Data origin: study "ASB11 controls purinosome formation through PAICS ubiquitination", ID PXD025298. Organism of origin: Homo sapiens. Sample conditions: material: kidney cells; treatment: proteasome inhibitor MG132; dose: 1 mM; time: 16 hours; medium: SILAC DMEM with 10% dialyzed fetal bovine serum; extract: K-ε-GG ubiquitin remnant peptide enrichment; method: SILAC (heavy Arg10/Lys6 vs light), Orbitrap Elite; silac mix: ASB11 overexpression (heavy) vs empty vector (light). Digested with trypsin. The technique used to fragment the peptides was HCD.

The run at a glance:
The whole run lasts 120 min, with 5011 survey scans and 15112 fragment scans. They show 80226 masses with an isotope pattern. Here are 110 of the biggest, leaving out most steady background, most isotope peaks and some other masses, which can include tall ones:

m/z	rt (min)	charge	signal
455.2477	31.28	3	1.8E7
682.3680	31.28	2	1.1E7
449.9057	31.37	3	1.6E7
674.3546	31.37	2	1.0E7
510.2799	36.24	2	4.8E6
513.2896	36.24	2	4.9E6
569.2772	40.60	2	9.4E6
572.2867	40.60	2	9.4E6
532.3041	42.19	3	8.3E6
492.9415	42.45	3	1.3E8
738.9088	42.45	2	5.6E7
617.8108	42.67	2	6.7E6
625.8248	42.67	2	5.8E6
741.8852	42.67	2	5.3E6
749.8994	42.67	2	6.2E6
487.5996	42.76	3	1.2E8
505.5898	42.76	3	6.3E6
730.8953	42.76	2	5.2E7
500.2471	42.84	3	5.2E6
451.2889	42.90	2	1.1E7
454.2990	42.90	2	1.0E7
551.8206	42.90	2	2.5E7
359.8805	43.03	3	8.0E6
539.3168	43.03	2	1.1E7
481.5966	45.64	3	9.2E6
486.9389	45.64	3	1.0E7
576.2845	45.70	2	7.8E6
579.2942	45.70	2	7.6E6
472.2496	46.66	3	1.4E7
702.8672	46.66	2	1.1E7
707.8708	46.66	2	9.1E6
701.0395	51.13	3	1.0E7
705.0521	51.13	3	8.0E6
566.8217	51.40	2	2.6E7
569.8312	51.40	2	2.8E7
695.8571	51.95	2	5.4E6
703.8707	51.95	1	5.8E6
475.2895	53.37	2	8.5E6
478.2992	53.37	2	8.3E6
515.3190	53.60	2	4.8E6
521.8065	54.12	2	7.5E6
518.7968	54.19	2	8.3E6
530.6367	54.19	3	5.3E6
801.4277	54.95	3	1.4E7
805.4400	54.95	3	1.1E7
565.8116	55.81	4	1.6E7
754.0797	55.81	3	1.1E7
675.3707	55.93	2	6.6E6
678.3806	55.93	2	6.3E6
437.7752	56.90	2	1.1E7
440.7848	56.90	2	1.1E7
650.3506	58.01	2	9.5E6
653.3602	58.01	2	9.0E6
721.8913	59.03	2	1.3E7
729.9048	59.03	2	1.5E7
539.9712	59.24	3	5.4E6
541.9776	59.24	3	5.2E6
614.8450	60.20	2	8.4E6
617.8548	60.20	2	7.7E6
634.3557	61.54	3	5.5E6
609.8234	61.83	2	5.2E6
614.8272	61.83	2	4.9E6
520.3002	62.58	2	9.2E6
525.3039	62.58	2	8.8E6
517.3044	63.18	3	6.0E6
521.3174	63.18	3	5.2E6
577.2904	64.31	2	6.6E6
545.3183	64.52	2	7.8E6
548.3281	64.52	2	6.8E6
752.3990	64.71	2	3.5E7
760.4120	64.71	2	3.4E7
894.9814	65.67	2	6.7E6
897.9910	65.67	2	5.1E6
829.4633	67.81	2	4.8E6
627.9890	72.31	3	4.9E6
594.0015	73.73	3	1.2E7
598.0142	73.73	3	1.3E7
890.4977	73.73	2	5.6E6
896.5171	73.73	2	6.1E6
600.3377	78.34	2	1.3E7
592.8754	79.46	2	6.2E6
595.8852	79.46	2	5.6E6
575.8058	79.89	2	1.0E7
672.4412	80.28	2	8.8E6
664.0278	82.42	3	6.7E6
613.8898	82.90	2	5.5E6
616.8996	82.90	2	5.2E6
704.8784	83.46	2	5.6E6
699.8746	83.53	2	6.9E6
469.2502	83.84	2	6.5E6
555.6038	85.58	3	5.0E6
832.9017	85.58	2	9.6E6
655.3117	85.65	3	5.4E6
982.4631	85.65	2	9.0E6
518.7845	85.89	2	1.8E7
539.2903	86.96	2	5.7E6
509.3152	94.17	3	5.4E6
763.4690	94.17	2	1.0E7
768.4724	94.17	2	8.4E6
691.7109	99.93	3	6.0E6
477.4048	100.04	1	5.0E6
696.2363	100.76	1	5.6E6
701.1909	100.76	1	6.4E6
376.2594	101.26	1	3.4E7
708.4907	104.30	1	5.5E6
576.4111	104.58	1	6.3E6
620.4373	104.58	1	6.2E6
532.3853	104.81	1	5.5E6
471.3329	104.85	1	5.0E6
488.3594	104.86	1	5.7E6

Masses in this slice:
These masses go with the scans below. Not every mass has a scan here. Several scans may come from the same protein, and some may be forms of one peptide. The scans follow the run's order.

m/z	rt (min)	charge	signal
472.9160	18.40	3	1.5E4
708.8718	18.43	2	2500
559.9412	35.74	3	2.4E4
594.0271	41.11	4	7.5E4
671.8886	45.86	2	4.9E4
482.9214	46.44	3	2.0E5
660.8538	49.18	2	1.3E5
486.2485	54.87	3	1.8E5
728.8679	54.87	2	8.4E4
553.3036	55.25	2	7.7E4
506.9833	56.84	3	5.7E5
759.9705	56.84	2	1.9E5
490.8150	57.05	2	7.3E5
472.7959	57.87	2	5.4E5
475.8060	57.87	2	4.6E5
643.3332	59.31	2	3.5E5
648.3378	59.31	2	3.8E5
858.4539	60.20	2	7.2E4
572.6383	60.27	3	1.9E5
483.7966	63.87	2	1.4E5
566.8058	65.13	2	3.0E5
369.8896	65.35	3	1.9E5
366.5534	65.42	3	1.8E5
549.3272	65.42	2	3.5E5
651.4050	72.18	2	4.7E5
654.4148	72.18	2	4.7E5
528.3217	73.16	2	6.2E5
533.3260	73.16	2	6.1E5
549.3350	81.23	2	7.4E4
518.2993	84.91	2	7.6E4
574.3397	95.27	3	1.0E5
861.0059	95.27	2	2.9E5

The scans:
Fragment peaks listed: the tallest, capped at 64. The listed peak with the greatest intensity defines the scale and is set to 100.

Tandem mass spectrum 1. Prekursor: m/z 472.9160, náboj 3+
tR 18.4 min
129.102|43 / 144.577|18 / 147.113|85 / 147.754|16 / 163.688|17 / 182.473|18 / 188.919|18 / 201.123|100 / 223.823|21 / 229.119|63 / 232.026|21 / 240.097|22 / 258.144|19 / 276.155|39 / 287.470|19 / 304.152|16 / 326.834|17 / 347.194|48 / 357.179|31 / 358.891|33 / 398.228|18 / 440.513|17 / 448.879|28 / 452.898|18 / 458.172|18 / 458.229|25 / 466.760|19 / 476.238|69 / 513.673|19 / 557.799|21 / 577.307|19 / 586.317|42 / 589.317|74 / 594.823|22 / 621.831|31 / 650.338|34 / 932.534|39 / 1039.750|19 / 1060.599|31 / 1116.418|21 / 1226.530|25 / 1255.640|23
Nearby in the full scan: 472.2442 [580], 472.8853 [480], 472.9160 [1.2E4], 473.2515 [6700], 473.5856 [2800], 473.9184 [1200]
Interpretation: VEQQTK[GG]LEAEK
Certainty: almost certain, 99%
Protein: U6 snRNA-associated Sm-like protein LSm1 (LSM1, O15116)
Fragment annotation:
201.12: a2
147.11: y1
589.32: y5
476.24: y4
229.12: b2
347.19: y3
129.10: y1-H2O
586.32: y9-NH3++
932.53: y7
276.16: y2
650.34: y10-H2O++
1060.60: y8
357.18: b3
458.23: y4-H2O
594.82: y9++
258.14: y2-H2O
466.76: y7++

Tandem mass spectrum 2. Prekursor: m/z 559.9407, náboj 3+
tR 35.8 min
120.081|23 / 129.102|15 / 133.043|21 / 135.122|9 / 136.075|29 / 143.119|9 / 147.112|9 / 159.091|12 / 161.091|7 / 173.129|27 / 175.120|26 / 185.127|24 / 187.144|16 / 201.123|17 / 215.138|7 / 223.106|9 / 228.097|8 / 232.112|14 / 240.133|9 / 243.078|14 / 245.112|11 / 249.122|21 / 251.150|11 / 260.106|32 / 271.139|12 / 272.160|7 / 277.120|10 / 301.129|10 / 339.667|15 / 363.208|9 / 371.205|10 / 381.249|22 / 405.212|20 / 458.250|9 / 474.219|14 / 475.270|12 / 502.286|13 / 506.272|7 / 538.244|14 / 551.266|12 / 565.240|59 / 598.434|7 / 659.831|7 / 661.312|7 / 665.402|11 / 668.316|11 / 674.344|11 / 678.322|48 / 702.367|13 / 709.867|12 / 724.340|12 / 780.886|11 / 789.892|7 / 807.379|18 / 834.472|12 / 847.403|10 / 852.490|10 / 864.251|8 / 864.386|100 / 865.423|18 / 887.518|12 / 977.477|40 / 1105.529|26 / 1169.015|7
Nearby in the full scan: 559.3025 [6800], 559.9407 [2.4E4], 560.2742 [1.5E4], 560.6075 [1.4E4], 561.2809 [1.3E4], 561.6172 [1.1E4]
Interpretation: VC[Carbamidomethyl]AK[GG]QLGELC[Carbamidomethyl]TER
Certainty: almost certain, 99%
Protein: CCN family member 2 (CCN2, P29279)
Fragment annotation:
864.39: y7
565.24: y4
678.32: y5
977.48: y8
260.11: b2
1105.53: y9
175.12: y1
133.04: imm C(cam)
405.21: y3
807.38: y6
339.67: y5++
232.11: a2
474.22: int C[Carbamidomethyl]AK[GG]
709.87: y11++
780.89: y12-H2O++
674.34: y10++
371.21: int K[GG]Q
789.89: y12++
661.31: y5-NH3

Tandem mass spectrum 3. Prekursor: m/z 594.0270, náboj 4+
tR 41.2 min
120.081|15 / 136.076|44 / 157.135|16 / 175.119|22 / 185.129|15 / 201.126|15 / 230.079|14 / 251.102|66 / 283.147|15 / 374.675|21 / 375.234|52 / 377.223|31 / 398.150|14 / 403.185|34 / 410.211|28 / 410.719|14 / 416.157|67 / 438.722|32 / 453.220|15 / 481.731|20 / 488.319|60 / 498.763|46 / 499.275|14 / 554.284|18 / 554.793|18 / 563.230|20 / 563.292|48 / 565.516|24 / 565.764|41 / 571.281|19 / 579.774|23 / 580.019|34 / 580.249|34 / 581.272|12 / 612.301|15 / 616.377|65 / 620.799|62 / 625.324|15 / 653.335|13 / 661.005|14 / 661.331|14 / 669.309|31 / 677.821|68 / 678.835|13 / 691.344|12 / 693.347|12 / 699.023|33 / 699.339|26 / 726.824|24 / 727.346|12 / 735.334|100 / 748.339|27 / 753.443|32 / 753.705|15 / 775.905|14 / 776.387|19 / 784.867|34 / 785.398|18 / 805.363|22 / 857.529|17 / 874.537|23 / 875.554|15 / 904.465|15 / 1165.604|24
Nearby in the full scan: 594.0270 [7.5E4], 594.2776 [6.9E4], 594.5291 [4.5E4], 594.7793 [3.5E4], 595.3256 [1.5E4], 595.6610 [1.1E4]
Interpretation: DYHFK[GG]VDNDENEHQLSLR
Certainty: almost certain, 99%
Protein: Nucleophosmin (NPM1, P06748)
Fragment annotation:
735.33: y12++
677.82: y11++
416.16: b3
251.10: a2
616.38: y5
620.80: y10++
488.32: y4
375.23: y3
563.29: y9++
498.76: y8++
136.08: imm Y
403.19: b5++
784.87: y13++
753.44: y6
669.31: y11-NH3++
377.22: y6++
726.82: y12-NH3++
805.36: b5
175.12: y1
563.23: b4
571.28: int K[GG]VDN
554.79: y9-H2O++ iso1
554.28: y9-H2O++
120.08: imm F
201.13: int LS
398.15: b3-H2O
230.08: int DN

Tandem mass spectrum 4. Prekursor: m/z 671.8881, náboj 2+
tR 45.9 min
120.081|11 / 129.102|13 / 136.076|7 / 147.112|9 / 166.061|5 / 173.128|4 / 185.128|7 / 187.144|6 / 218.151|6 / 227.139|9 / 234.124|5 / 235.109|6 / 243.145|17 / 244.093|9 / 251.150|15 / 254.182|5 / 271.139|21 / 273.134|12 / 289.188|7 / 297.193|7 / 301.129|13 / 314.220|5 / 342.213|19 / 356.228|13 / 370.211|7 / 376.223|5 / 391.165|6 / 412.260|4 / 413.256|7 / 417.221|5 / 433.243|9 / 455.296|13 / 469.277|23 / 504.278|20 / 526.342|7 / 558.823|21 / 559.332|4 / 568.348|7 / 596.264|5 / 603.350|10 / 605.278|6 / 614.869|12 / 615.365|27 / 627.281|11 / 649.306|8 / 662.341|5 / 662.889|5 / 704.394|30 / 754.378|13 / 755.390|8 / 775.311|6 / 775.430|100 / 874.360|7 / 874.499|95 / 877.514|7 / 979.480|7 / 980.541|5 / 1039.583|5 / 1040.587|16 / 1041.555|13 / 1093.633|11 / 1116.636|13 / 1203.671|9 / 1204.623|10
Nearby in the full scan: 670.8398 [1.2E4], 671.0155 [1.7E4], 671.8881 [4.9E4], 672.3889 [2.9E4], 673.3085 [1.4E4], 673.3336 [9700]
Interpretation: [Acetyl]-ALK[GG]VATVAGSAAK
Certainty: almost certain, 99%
Protein: Isocitrate dehydrogenase [NAD] subunit gamma, mitochondrial (IDH3G, P51553)
Fragment annotation:
775.43: y9
874.50: y10
704.39: y8
615.37: y12++
469.28: b3
558.82: y11++
504.28: y6
342.21: int K[GG]V
356.23: int LK[GG]
129.10: y1-H2O
1116.64: y11
455.30: int LK[GG]V
603.35: y7
147.11: y1
433.24: y5
227.14: b2
568.35: b4
413.26: int K[GG]VA
289.19: y3
526.34: int LK[GG]VA
218.15: y2
314.22: int K[GG]V-CO
662.89: precursor-H2O++
376.22: y4
559.33: y11++ iso1

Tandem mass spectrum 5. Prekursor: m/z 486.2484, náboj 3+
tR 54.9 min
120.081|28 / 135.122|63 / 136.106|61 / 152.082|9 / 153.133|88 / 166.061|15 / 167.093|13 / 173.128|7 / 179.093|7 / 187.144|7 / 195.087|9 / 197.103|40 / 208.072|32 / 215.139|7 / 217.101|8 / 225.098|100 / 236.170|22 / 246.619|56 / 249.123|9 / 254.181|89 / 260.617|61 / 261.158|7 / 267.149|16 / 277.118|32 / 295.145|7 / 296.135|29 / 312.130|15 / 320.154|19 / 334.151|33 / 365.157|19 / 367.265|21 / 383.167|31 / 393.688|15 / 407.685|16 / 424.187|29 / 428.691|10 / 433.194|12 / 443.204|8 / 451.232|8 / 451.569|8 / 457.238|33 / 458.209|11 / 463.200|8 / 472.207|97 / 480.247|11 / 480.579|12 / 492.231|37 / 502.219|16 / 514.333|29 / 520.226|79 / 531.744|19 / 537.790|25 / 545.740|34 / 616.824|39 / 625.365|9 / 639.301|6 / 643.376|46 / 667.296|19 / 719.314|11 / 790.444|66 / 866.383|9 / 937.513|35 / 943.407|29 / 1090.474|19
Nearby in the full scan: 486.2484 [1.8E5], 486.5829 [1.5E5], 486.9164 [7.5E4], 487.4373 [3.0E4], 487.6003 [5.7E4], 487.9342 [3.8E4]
Interpretation: SHSAHFFEFLTK[Label:13C(6)]
Certainty: almost certain, 99%
Protein: D-dopachrome decarboxylase (DDT, P30046) (or a close relative)
Fragment annotation:
225.10: b2
472.21: b8++
254.18: y2
153.13: y1
520.23: b5
790.44: y6
135.12: y1-H2O
136.11: y1-NH3
260.62: b5++
643.38: y5
197.10: a2
616.82: y10++
492.23: a5
937.51: y7
545.74: b9++
457.24: y11+++
334.15: b6++
277.12: int FE
383.17: b4
514.33: y4
943.41: b8
296.14: int HSA
424.19: int FFE
120.08: imm F
537.79: y8++
236.17: y2-H2O
367.27: y3
365.16: b4-H2O
667.30: b6
1090.47: b9
407.69: b7++
267.15: int FF-CO
502.22: b5-H2O
312.13: b3
433.19: int HSAH
480.58: precursor-H2O+++ iso1
480.25: precursor-H2O+++
625.37: y5-H2O
249.12: int FE-CO
463.20: b8-H2O++
443.20: int SAHF
295.15: int FF
261.16: int FL
187.14: int LT-CO
215.14: int LT
639.30: a6

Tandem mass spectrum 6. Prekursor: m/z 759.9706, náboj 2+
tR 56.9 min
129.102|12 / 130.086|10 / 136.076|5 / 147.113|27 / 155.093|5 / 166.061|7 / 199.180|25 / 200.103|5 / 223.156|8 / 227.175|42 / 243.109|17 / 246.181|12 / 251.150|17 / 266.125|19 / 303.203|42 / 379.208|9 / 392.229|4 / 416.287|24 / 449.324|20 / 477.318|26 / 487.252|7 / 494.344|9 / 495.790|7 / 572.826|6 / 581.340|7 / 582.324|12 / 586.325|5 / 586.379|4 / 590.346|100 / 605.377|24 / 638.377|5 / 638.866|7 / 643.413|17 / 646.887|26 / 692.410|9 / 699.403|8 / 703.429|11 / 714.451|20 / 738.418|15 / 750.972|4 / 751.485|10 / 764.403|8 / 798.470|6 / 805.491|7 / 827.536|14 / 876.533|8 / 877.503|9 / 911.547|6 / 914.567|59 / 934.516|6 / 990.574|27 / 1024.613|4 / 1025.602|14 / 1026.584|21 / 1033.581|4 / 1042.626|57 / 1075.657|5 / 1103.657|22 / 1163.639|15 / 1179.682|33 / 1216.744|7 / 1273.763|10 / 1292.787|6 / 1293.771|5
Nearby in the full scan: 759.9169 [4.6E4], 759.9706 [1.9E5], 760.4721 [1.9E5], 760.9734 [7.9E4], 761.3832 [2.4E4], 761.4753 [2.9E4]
Interpretation: LLIHQSLAGGIIGVK
Certainty: almost certain, 99%
Protein: Heterogeneous nuclear ribonucleoprotein K (HNRNPK, P61978)
Fragment annotation:
590.35: y12++
914.57: y10
1042.63: y11
303.20: y3
227.18: b2
1179.68: y12
990.57: b10
147.11: y1
477.32: b4
646.89: y13++
199.18: a2
416.29: y4
605.38: b5
1103.66: b11
714.45: y8
449.32: a4
266.13: int HQ
643.41: y7
251.15: int IH
827.54: y9
1025.60: y11-NH3
246.18: y2
129.10: y1-H2O
703.43: y14++
1273.76: b13
130.09: y1-NH3
692.41: b6
379.21: int IHQ
876.53: b8
223.16: int IH-CO
1216.74: b12
805.49: b7
581.34: y12-H2O++
495.79: b10++
638.38: y13-NH3++
1075.66: a11
750.97: precursor-H2O++
1024.61: y11-H2O

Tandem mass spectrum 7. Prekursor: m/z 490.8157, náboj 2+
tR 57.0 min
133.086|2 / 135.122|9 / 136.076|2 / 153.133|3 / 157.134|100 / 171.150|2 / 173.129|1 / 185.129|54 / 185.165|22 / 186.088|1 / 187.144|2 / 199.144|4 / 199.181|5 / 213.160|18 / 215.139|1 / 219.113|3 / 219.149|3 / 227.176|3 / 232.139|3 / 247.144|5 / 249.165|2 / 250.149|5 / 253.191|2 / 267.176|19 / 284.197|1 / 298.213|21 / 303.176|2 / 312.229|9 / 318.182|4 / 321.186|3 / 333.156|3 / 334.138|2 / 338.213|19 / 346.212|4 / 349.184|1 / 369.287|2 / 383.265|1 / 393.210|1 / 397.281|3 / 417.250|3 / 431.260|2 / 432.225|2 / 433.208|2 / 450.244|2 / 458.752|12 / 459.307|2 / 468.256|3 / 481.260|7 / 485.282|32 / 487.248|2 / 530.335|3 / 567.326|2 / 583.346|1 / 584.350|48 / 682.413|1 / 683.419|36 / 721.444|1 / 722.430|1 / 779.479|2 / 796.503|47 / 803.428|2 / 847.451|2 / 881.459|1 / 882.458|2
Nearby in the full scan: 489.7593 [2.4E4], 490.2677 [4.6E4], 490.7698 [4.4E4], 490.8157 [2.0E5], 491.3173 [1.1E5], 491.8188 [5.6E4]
Interpretation: AILVVFANK[Label:13C(6)]
Certainty: almost certain, 99%
Protein: ADP-ribosylation factor-like protein 1 (ARL1, P40616)
Fragment annotation:
157.13: a2
185.13: b2
584.35: y5
796.50: y7
683.42: y6
485.28: y4
185.17: int LV-CO
298.21: b3
267.18: y2
338.21: y3
213.16: int LV
312.23: int LVV
135.12: y1-H2O
250.15: y2-NH3
247.14: int VF
199.18: int IL-CO
199.14: int VV
346.21: int VVF
318.18: int VFA
397.28: b4
153.13: y1
227.18: int IL
468.26: y4-NH3
417.25: int VVFA
321.19: y3-NH3
333.16: int FAN
219.15: int VF-CO
219.11: int FA
171.15: int VV-CO
249.17: y2-H2O
432.23: int VFAN
567.33: y5-NH3
779.48: y7-NH3
369.29: a4
186.09: int AN

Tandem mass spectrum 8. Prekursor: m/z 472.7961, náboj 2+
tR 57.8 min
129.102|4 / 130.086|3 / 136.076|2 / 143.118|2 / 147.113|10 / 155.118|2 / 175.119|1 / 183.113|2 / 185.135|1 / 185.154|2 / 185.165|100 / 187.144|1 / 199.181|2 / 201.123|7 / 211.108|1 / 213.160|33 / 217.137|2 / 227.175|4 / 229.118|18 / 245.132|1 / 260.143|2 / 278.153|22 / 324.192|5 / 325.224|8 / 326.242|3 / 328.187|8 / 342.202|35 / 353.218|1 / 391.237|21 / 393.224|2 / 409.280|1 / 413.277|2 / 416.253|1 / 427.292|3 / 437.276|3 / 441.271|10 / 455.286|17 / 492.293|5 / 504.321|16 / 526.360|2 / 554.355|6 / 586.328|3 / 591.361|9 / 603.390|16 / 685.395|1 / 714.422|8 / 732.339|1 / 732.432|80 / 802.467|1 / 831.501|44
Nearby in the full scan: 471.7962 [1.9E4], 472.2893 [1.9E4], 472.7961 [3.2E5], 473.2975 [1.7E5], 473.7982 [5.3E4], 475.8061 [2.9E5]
Interpretation: IVEVLLMK
Certainty: almost certain, 99%
Protein: RNA-binding motif protein, X chromosome (RBMX, P38159) (or a close relative)
Fragment annotation:
185.17: a2
732.43: y6
831.50: y7
342.20: b3
213.16: b2
278.15: y2
391.24: y3
229.12: int VE
455.29: int EVLL
603.39: y5
504.32: y4
147.11: y1
441.27: b4
328.19: int VEV
714.42: y6-H2O
201.12: int VE-CO
554.36: b5
324.19: b3-H2O
129.10: y1-H2O
227.18: int LL
326.24: int VLL
130.09: y1-NH3
260.14: y2-H2O
199.18: int LL-CO
413.28: a4
526.36: a5
217.14: int LM-CO
416.25: y7++
211.11: int VE-H2O
245.13: int LM

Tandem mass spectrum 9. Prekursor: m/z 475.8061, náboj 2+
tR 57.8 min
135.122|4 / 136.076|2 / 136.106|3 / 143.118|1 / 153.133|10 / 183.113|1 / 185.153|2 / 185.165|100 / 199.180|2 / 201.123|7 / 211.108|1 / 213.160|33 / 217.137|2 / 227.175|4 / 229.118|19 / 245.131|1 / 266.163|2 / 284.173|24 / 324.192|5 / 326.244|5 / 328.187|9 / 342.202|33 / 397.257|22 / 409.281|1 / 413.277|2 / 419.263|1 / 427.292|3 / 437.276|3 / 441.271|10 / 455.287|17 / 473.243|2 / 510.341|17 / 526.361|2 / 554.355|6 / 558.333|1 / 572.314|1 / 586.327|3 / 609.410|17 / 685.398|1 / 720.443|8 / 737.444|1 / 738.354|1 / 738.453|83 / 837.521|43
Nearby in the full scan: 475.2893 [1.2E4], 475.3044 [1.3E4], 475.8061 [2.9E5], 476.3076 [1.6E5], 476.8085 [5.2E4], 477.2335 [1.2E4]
Relative to scan 8, this peptide measures about 6.02 Da heavier. The peaks in common include that scan's b2, b3, b4 and b5. Shifted by that mass: scan 8's y1 to 153.13, y2 to 284.17, y3 to 397.26, y4 to 510.34, y5 to 609.41.
Interpretation: IVEVLLMK[Label:13C(6)]
Certainty: almost certain, 99%
Protein: RNA-binding motif protein, X chromosome (RBMX, P38159) (or a close relative)
Fragment annotation:
185.17: a2
738.45: y6
837.52: y7
342.20: b3
213.16: b2
284.17: y2
397.26: y3
229.12: int VE
510.34: y4
609.41: y5
455.29: int EVLL
441.27: b4
153.13: y1
328.19: int VEV
720.44: y6-H2O
201.12: int VE-CO
554.36: b5
324.19: b3-H2O
326.24: int VLL
135.12: y1-H2O
227.18: int LL
136.11: y1-NH3
199.18: int LL-CO
526.36: a5
413.28: a4
266.16: y2-H2O
217.14: int LM-CO
419.26: y7++
245.13: int LM
211.11: int VE-H2O

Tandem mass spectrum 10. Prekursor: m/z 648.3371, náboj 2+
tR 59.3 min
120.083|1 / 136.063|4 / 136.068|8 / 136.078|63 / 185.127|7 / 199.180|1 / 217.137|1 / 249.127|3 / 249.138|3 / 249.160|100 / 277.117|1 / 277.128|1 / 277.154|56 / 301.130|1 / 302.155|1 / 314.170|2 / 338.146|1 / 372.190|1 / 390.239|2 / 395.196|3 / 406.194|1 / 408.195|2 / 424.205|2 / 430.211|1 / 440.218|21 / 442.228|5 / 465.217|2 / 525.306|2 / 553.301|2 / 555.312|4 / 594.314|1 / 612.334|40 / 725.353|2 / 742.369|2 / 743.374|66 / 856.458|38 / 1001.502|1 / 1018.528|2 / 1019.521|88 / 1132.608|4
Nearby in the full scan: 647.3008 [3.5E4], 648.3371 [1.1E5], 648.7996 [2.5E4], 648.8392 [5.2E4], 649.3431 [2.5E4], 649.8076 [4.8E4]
Interpretation: YIYIMGIQER[Label:13C(6)15N(4)]
Certainty: almost certain, 99%
Protein: NAD-dependent malic enzyme, mitochondrial (ME2, P23368)
Fragment annotation:
249.16: a2
1019.52: y8
743.37: y6
136.08: imm Y
277.15: b2
612.33: y5
856.46: y7
440.22: b3
185.13: y1
442.23: y3
1132.61: y9
555.31: y4
408.20: int YIM
553.30: b4
525.31: a4
390.24: int IYI
314.17: y2
465.22: int YIMG
1001.50: y8-H2O
302.16: int IMG
430.21: int MGIQ
372.19: y6++

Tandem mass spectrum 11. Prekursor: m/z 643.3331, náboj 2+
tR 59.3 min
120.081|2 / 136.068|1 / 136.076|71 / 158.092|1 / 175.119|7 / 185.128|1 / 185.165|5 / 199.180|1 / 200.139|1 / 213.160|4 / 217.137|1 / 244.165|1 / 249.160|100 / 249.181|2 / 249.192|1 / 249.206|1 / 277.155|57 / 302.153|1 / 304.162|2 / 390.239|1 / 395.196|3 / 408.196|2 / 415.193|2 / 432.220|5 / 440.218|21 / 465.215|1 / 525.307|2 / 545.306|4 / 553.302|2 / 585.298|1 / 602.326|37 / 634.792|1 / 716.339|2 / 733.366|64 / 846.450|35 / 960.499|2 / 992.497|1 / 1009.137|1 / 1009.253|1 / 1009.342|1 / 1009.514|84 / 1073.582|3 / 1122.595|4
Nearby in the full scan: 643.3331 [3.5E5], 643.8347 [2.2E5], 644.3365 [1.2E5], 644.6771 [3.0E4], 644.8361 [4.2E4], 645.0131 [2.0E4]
Relative to scan 10, this peptide measures about 10.01 Da lighter. Recurring here: that scan's b2, b3 and b4. Shifted by that mass: that scan's y1 to 175.12, y2 to 304.16, y3 to 432.22, y4 to 545.31, y5 to 602.33.
Interpretation: YIYIMGIQER
Certainty: almost certain, 99%
Protein: NAD-dependent malic enzyme, mitochondrial (ME2, P23368)
Fragment annotation:
249.16: a2
1009.51: y8
136.08: imm Y
733.37: y6
277.16: b2
602.33: y5
846.45: y7
440.22: b3
175.12: y1
432.22: y3
545.31: y4
1122.60: y9
415.19: y3-NH3
408.20: int YIM
525.31: a4
716.34: y6-NH3
553.30: b4
304.16: y2
465.22: int YIMG
390.24: int IYI
585.30: y5-NH3
158.09: y1-NH3
302.15: int IMG

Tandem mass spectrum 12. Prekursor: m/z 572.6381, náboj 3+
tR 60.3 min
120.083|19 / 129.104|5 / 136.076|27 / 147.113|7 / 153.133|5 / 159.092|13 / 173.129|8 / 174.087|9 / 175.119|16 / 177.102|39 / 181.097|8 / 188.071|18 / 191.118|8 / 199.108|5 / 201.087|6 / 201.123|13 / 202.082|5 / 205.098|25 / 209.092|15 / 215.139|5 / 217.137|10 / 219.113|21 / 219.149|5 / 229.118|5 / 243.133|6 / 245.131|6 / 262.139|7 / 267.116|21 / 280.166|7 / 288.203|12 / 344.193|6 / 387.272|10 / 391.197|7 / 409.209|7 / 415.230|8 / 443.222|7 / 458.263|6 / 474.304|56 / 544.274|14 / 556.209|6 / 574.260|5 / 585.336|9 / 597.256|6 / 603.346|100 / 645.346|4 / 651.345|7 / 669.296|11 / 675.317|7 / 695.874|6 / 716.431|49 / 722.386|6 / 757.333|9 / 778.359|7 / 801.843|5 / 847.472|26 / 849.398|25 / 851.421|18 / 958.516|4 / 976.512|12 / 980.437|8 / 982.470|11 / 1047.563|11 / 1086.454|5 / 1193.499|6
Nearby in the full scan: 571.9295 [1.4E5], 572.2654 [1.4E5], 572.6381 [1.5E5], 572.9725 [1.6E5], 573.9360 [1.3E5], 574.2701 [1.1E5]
Interpretation: EPVTK[GG]AEMLESVLR
Certainty: almost certain, 99%
Protein: Melanoma-associated antigen 2 (MAGEA2, P43356)
Fragment annotation:
603.35: y5
474.30: y4
716.43: y6
847.47: y7
851.42: b7-H2O
175.12: y1
209.09: b2-H2O
544.27: int TK[GG]AE
201.12: int VT
288.20: y2
976.51: y8
982.47: b8-H2O
387.27: y3
217.14: int ML-CO
585.34: y5-H2O
415.23: y7-H2O++
173.13: int VT-CO
409.21: b4-H2O
651.35: b5-H2O
443.22: int K[GG]AE
201.09: int AE
695.87: y11++
722.39: b6-H2O
243.13: int LE
245.13: int ML
344.19: int TK[GG]
215.14: int LE-CO
574.26: int K[GG]AEM
199.11: a2
645.35: y10++

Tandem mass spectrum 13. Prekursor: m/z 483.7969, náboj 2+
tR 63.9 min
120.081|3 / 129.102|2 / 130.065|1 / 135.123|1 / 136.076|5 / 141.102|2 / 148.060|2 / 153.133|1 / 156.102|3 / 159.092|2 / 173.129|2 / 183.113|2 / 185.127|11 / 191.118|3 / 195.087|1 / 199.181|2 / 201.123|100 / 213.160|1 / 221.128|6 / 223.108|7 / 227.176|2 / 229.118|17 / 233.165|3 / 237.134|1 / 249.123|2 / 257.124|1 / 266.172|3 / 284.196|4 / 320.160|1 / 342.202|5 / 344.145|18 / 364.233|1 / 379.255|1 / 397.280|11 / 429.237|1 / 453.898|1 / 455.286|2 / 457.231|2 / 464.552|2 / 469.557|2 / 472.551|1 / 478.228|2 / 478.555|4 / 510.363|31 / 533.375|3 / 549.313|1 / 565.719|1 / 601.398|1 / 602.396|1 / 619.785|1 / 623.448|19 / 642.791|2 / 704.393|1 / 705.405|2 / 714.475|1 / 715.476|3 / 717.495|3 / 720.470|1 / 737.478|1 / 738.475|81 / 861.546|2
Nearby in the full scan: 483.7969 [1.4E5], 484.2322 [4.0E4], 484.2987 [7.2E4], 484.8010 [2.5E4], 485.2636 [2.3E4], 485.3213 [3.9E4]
Interpretation: DIDILIVR[Label:13C(6)15N(4)]
Certainty: almost certain, 99%
Protein: Isocitrate dehydrogenase [NAD] subunit gamma, mitochondrial (IDH3G, P51553)
Fragment annotation:
201.12: a2
738.48: y6
510.36: y4
623.45: y5
344.15: b3
229.12: b2
397.28: y3
185.13: y1
342.20: int IDI
284.20: y2
457.23: b4
455.29: int IDIL
199.18: int IL-CO
227.18: int IL
720.47: y6-H2O
429.24: a4
213.16: int IV

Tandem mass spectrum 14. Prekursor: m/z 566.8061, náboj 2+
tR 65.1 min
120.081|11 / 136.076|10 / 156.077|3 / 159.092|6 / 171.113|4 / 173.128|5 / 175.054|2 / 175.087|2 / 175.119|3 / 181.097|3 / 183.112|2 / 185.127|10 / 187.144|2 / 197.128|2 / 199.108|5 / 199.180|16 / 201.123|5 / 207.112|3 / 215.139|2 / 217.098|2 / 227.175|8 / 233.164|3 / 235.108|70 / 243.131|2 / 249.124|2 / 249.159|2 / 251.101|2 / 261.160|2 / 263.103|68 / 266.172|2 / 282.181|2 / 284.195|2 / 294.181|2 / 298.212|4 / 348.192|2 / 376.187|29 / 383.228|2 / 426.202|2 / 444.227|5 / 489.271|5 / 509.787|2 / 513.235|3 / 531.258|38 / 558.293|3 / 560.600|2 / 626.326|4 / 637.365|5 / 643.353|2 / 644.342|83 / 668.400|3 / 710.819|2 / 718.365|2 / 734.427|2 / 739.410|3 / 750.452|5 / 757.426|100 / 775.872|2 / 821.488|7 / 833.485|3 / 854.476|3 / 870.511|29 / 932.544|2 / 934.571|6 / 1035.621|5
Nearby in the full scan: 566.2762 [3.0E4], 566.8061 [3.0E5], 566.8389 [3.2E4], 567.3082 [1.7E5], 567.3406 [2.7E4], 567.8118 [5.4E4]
Interpretation: DFIILSC[Carbamidomethyl]VR[Label:13C(6)15N(4)]
Certainty: almost certain, 99%
Protein: Regulator of nonsense transcripts 1 (UPF1, Q92900)
Fragment annotation:
757.43: y6
644.34: y5
235.11: a2
263.10: b2
531.26: y4
376.19: b3
870.51: y7
199.18: int II-CO
120.08: imm F
185.13: y1
227.18: int II
173.13: int LS-CO
444.23: y3
489.27: b4
201.12: int LS
626.33: y5-H2O
233.16: int FI-CO
739.41: y6-H2O
558.29: precursor-NH3++
284.20: y2
183.11: int LS-H2O
348.19: a3
261.16: int FI

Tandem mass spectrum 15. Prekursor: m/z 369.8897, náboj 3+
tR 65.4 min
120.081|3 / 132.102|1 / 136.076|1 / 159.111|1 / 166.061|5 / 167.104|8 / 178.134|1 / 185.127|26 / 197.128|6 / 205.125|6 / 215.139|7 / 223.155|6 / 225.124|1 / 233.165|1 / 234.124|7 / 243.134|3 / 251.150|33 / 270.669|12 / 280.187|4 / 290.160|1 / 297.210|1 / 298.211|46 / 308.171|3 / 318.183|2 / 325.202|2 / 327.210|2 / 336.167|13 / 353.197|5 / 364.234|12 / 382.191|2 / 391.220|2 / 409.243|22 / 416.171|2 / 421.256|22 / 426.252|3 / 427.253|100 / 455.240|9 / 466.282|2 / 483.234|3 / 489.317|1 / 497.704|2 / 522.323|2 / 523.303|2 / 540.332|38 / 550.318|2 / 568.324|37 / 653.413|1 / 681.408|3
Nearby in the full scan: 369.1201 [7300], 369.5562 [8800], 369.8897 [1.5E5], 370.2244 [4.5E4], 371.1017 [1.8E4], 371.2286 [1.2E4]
Interpretation: LHLGFIEIR[Label:13C(6)15N(4)]
Certainty: almost certain, 99%
Protein: Putative RNA-binding protein Luc7-like 2 (LUC7L2, Q9Y383)
Fragment annotation:
427.25: y3
298.21: y2
540.33: y4
568.32: b5
251.15: b2
185.13: y1
409.24: y3-H2O
421.26: b4
364.23: b3
270.67: y4++
455.24: int HLGF
215.14: int IE-CO
205.13: y3-H2O++
223.16: a2
308.17: int HLG
681.41: b6
243.13: int IE
120.08: imm F
550.32: b5-H2O
522.32: y4-H2O
318.18: int LGF
653.41: a6
225.12: int IE-H2O

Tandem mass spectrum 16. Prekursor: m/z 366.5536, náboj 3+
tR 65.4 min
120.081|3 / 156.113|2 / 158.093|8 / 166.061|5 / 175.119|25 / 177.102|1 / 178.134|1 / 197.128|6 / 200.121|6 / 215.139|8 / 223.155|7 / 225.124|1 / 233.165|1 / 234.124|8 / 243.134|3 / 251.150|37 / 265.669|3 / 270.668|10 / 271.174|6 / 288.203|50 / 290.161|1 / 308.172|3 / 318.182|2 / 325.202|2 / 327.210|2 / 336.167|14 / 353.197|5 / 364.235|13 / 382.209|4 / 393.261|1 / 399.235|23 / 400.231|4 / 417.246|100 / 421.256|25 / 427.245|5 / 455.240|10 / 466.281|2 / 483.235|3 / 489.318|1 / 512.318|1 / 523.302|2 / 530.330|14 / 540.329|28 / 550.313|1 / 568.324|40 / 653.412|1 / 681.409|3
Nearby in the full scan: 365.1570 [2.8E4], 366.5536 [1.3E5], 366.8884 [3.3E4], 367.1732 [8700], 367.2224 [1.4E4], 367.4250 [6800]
Compared with scan 15, the neutral mass is about 10.01 Da lighter. Recurring here: that scan's b2, b3, b4, b5 and b6. Moved by the same mass, divided by the ion's charge: scan 15's y1 to 175.12, y2 to 288.20, y3 to 417.25, y4 to 530.33, y4++ to 265.67.
Interpretation: LHLGFIEIR
Certainty: almost certain, 99%
Protein: Putative RNA-binding protein Luc7-like 2 (LUC7L2, Q9Y383)
Fragment annotation:
417.25: y3
288.20: y2
568.32: b5
251.15: b2
540.33: a5
175.12: y1
421.26: b4
399.24: y3-H2O
530.33: y4
364.24: b3
455.24: int HLGF
158.09: y1-NH3
215.14: int IE-CO
223.16: a2
271.17: y2-NH3
200.12: y3-H2O++
400.23: y3-H2O iso1
308.17: int HLG
681.41: b6
265.67: y4++
243.13: int IE
120.08: imm F
318.18: int LGF
653.41: a6
550.31: b5-H2O
393.26: a4
225.12: int IE-H2O
512.32: y4-H2O

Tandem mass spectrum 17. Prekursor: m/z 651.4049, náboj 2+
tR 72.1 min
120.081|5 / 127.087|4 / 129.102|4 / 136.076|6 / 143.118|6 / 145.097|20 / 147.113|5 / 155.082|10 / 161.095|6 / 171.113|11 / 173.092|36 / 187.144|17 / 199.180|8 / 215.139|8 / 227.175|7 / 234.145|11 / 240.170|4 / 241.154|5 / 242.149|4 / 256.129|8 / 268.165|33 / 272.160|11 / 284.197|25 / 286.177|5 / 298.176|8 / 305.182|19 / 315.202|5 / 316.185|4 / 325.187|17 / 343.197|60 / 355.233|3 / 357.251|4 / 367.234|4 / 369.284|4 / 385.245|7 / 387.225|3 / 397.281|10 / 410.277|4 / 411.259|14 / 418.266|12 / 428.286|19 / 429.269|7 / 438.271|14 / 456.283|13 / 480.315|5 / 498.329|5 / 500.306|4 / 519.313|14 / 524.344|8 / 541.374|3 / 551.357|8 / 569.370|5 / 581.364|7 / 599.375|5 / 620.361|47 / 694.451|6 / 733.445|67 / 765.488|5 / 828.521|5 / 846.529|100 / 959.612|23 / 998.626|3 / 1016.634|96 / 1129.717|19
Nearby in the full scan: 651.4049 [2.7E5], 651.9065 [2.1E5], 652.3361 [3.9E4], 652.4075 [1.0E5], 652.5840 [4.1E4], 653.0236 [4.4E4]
Interpretation: ATIGILITTIASK
Certainty: almost certain, 99%
Protein: Transportin-2 (TNPO2, O14787)
Fragment annotation:
846.53: y8
1016.63: y10
733.45: y7
343.20: b4
620.36: y6
173.09: b2
268.17: b3-H2O
284.20: int IGI
959.61: y9
145.10: a2
305.18: y3
1129.72: y11
428.29: a5
187.14: int TI-CO
325.19: b4-H2O
438.27: b5-H2O
519.31: y5
456.28: b5
418.27: y4
272.16: int TIG
171.11: int IG
234.15: y2
155.08: b2-H2O
397.28: int IGIL
215.14: int TI
551.36: b6-H2O
298.18: int ITT-H2O
199.18: int IL-CO
227.18: int IL
385.25: int TIGI
429.27: int LITT
143.12: int IG-CO
315.20: a4
147.11: y1
480.32: y9++
765.49: b8-H2O
286.18: b3
569.37: b6
828.52: y8-H2O
500.31: y10-NH3++
129.10: y1-H2O
316.19: int ITT
387.23: int TTIA
541.37: a6
998.63: y10-H2O

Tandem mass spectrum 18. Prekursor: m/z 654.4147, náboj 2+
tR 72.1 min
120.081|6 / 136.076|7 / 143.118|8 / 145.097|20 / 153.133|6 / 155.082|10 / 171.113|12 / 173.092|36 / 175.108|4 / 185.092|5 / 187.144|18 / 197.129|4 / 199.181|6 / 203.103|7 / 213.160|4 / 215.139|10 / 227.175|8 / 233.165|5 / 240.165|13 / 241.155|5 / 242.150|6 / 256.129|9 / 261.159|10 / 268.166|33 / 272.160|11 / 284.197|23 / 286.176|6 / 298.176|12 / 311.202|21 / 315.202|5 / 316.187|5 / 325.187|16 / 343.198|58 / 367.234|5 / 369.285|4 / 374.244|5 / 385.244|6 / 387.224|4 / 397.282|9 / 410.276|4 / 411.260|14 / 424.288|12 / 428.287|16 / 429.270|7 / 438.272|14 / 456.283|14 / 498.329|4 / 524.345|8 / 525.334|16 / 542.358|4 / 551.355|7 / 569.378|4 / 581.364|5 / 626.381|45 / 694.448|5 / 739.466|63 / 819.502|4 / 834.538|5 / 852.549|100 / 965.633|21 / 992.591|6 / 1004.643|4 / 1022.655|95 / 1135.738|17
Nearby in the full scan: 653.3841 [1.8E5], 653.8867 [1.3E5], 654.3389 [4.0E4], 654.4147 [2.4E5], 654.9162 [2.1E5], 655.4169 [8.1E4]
Relative to scan 17, the neutral mass is about 6.02 Da heavier. Recurring here: that scan's b2, b3, b4 and b5. Shifted by that mass: that scan's y1 to 153.13, y2 to 240.17, y3 to 311.20, y4 to 424.29, y5 to 525.33.
Interpretation: ATIGILITTIASK[Label:13C(6)]
Certainty: almost certain, 99%
Protein: Transportin-2 (TNPO2, O14787)
Fragment annotation:
852.55: y8
1022.66: y10
739.47: y7
343.20: b4
626.38: y6
173.09: b2
268.17: b3-H2O
284.20: int IGI
965.63: y9
311.20: y3
145.10: a2
187.14: int TI-CO
1135.74: y11
428.29: a5
325.19: b4-H2O
525.33: y5
456.28: b5
438.27: b5-H2O
240.17: y2
298.18: int ITT-H2O
424.29: y4
171.11: int IG
272.16: int TIG
215.14: int TI
155.08: b2-H2O
397.28: int IGIL
143.12: int IG-CO
227.18: int IL
203.10: int TT
429.27: int LITT
551.36: b6-H2O
199.18: int IL-CO
286.18: b3
385.24: int TIGI
153.13: y1
185.09: int TT-H2O
315.20: a4
316.19: int ITT
834.54: y8-H2O
175.11: int TT-CO
387.22: int TTIA
1004.64: y10-H2O
197.13: int TI-H2O

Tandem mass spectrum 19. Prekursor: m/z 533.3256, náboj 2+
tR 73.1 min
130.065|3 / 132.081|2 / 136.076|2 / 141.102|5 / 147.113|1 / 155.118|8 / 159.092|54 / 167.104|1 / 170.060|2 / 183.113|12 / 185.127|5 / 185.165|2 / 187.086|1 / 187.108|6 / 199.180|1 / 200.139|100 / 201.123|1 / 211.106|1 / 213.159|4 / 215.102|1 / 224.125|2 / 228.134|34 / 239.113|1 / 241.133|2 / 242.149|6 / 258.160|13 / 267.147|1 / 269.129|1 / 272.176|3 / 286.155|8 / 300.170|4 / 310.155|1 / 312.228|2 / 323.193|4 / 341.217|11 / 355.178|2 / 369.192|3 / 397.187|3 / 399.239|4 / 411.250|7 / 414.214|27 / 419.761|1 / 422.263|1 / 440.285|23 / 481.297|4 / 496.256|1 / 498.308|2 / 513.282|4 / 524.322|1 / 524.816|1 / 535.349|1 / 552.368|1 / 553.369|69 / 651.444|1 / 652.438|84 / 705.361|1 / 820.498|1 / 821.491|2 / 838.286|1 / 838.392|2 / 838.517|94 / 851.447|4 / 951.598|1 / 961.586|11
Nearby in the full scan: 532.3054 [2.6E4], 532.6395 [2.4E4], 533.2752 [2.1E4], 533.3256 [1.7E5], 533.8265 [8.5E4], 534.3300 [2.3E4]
Interpretation: NLWVLVVGR[Label:13C(6)15N(4)]
Certainty: almost certain, 99%
Protein: Carboxypeptidase M (CPM, P14384)
Fragment annotation:
200.14: a2
838.52: y7
652.44: y6
553.37: y5
159.09: imm W
228.13: b2
414.21: b3
440.29: y4
258.16: int WV-CO
341.22: y3
286.16: int WV
411.25: y7-NH3++
242.15: y2
185.13: y1
399.24: int LWV
513.28: b4
213.16: int VL
300.17: int LW
397.19: b3-NH3
272.18: int LW-CO
312.23: int VLV
821.49: y7-NH3
498.31: int WVLV
185.17: int VL-CO
496.26: b4-NH3
951.60: y8
524.82: precursor-NH3++
211.11: b2-NH3
524.32: precursor-H2O++
419.76: y7++

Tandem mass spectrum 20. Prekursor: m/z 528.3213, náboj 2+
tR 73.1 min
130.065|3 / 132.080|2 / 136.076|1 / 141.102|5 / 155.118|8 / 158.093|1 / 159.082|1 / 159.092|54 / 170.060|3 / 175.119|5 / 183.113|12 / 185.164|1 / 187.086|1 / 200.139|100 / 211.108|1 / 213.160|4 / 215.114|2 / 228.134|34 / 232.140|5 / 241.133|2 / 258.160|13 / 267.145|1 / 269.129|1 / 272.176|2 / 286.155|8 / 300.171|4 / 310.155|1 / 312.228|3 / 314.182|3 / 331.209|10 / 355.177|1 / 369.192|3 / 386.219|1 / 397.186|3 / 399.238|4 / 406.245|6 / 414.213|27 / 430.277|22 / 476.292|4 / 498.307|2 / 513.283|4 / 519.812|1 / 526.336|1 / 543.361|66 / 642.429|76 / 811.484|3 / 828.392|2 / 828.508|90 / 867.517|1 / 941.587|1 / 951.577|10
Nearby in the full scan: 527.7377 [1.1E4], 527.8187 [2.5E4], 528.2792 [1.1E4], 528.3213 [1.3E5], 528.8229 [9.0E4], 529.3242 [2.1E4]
Compared with scan 19, the neutral mass is about 10.01 Da lighter. Recurring here: scan 19's b2, b3 and b4. Moved by the same mass: scan 19's y1 to 175.12, y2 to 232.14, y3 to 331.21, y4 to 430.28, y5 to 543.36.
Interpretation: NLWVLVVGR
Certainty: almost certain, 99%
Protein: Carboxypeptidase M (CPM, P14384)
Fragment annotation:
200.14: a2
828.51: y7
642.43: y6
543.36: y5
159.09: imm W
228.13: b2
414.21: b3
430.28: y4
258.16: int WV-CO
331.21: y3
286.16: int WV
406.25: y7-NH3++
175.12: y1
232.14: y2
399.24: int LWV
300.17: int LW
513.28: b4
213.16: int VL
314.18: y3-NH3
397.19: b3-NH3
811.48: y7-NH3
312.23: int VLV
272.18: int LW-CO
215.11: y2-NH3
498.31: int WVLV
185.16: int VL-CO
941.59: y8
211.11: b2-NH3
519.81: precursor-NH3++
386.22: a3
158.09: y1-NH3
526.34: y5-NH3

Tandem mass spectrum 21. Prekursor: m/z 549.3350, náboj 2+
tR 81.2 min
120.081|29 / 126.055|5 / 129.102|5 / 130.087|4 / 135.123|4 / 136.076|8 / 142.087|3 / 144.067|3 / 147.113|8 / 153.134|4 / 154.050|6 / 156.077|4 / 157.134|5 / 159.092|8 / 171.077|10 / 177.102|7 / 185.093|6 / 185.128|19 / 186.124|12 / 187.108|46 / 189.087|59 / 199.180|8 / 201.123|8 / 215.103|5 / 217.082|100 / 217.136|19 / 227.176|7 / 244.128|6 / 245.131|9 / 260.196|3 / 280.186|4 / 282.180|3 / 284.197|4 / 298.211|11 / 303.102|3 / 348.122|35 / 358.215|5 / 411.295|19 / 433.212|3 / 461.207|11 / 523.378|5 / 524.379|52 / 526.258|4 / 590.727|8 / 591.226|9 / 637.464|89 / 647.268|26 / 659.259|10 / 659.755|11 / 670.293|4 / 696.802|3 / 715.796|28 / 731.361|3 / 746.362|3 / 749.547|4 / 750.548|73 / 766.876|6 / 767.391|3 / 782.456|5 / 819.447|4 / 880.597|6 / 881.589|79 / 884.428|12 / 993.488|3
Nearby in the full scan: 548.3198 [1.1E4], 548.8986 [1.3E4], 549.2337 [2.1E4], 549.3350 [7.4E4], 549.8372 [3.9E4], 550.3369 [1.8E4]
Interpretation: SEMLLLLLR[Label:13C(6)15N(4)]
Certainty: almost certain, 99%
Protein: Integrator complex subunit 10 (INTS10, Q9NVR2)
Fragment annotation:
217.08: b2
637.46: y5
881.59: y7
750.55: y6
189.09: a2
524.38: y4
348.12: b3
217.14: int ML-CO
185.13: y1
411.30: y3
298.21: y2
461.21: b4
245.13: int ML
199.18: int LL-CO
227.18: int LL
358.22: int MLL
782.46: b7-H2O
433.21: a4

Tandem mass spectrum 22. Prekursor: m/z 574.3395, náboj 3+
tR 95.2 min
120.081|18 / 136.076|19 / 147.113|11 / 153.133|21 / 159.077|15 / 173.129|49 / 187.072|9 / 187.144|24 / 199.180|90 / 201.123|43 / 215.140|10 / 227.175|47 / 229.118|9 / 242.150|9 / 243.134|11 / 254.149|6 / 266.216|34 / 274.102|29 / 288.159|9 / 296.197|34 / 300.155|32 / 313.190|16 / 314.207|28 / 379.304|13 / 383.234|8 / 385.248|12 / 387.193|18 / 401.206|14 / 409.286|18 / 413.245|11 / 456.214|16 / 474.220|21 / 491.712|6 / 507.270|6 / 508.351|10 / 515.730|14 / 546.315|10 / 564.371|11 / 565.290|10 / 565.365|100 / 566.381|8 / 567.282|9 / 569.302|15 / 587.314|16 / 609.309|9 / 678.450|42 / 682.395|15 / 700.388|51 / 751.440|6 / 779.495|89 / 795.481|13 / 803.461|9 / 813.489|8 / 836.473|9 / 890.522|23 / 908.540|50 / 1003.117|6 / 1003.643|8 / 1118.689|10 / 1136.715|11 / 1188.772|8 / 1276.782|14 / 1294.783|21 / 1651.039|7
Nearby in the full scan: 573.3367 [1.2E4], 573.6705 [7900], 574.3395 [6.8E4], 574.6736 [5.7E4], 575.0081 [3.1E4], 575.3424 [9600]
Interpretation: ILSISADIETIGEILK[Label:13C(6)]
Certainty: almost certain, 99%
Protein: Heterogeneous nuclear ribonucleoprotein K (HNRNPK, P61978)
Fragment annotation:
565.37: y5
199.18: a2
779.50: y7
700.39: b7
908.54: y8
173.13: int LS-CO
227.18: b2
201.12: int LS
678.45: y6
266.22: y2
296.20: b3-H2O
300.16: int ADI
274.10: int SAD
314.21: b3
187.14: int TI-CO
890.52: y8-H2O
153.13: y1
387.19: int ISAD
409.29: b4-H2O
159.08: int SA
401.21: int ETIG
379.30: y3
243.13: int IE
413.25: int IGEI
215.14: int TI
187.07: int AD
288.16: int SIS
229.12: int DI

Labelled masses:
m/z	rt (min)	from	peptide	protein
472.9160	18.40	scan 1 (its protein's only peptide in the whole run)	VEQQTK[GG]LEAEK	LSM1 (rests on one peptide)
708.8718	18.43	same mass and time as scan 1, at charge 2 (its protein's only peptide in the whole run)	VEQQTK[GG]LEAEK	LSM1 (rests on one peptide)
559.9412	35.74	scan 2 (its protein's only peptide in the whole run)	VC[Carbamidomethyl]AK[GG]QLGELC[Carbamidomethyl]TER	CCN2 (rests on one peptide)
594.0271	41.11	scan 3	DYHFK[GG]VDNDENEHQLSLR	NPM1
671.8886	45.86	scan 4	[Acetyl]-ALK[GG]VATVAGSAAK	IDH3G
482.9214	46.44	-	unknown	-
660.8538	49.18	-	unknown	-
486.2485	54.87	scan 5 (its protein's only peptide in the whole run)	SHSAHFFEFLTK[Label:13C(6)]	DDT (or a close relative) (rests on one peptide)
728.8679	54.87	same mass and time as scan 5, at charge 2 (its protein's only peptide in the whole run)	SHSAHFFEFLTK[Label:13C(6)]	DDT (or a close relative) (rests on one peptide)
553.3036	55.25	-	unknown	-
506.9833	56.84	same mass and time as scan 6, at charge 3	LLIHQSLAGGIIGVK	HNRNPK
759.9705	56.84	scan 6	LLIHQSLAGGIIGVK	HNRNPK
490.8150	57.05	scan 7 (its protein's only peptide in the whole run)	AILVVFANK[Label:13C(6)]	ARL1 (rests on one peptide)
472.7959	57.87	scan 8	IVEVLLMK	RBMX (or a close relative)
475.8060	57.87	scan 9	IVEVLLMK[Label:13C(6)]	RBMX (or a close relative)
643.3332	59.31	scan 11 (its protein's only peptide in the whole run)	YIYIMGIQER	ME2 (rests on one peptide)
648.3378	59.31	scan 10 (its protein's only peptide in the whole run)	YIYIMGIQER[Label:13C(6)15N(4)]	ME2 (rests on one peptide)
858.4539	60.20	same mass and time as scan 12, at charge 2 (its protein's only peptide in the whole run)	EPVTK[GG]AEMLESVLR	MAGEA2 (rests on one peptide)
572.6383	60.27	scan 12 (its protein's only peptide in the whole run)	EPVTK[GG]AEMLESVLR	MAGEA2 (rests on one peptide)
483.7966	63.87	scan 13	DIDILIVR[Label:13C(6)15N(4)]	IDH3G
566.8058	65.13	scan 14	DFIILSC[Carbamidomethyl]VR[Label:13C(6)15N(4)]	UPF1
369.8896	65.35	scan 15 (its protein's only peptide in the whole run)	LHLGFIEIR[Label:13C(6)15N(4)]	LUC7L2 (rests on one peptide)
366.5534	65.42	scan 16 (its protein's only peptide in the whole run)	LHLGFIEIR	LUC7L2 (rests on one peptide)
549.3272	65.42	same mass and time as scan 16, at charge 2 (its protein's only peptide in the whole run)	LHLGFIEIR	LUC7L2 (rests on one peptide)
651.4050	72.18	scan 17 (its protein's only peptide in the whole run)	ATIGILITTIASK	TNPO2 (rests on one peptide)
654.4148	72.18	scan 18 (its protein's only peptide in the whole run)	ATIGILITTIASK[Label:13C(6)]	TNPO2 (rests on one peptide)
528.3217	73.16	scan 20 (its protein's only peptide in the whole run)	NLWVLVVGR	CPM (rests on one peptide)
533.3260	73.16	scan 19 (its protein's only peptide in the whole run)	NLWVLVVGR[Label:13C(6)15N(4)]	CPM (rests on one peptide)
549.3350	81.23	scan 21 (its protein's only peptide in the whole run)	SEMLLLLLR[Label:13C(6)15N(4)]	INTS10 (rests on one peptide)
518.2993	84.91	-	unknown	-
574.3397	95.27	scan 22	ILSISADIETIGEILK[Label:13C(6)]	HNRNPK
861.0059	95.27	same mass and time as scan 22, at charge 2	ILSISADIETIGEILK[Label:13C(6)]	HNRNPK

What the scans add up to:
- Scans 4 and 13: 2 peptides of Isocitrate dehydrogenase [NAD] subunit gamma, mitochondrial (IDH3G, P51553). These scans cover residues 2-14 and 160-167 of its 393 residues.
- Scans 6 and 22: 2 peptides of Heterogeneous nuclear ribonucleoprotein K (HNRNPK, P61978). These scans cover residues 87-102 and 149-163 of its 463 residues.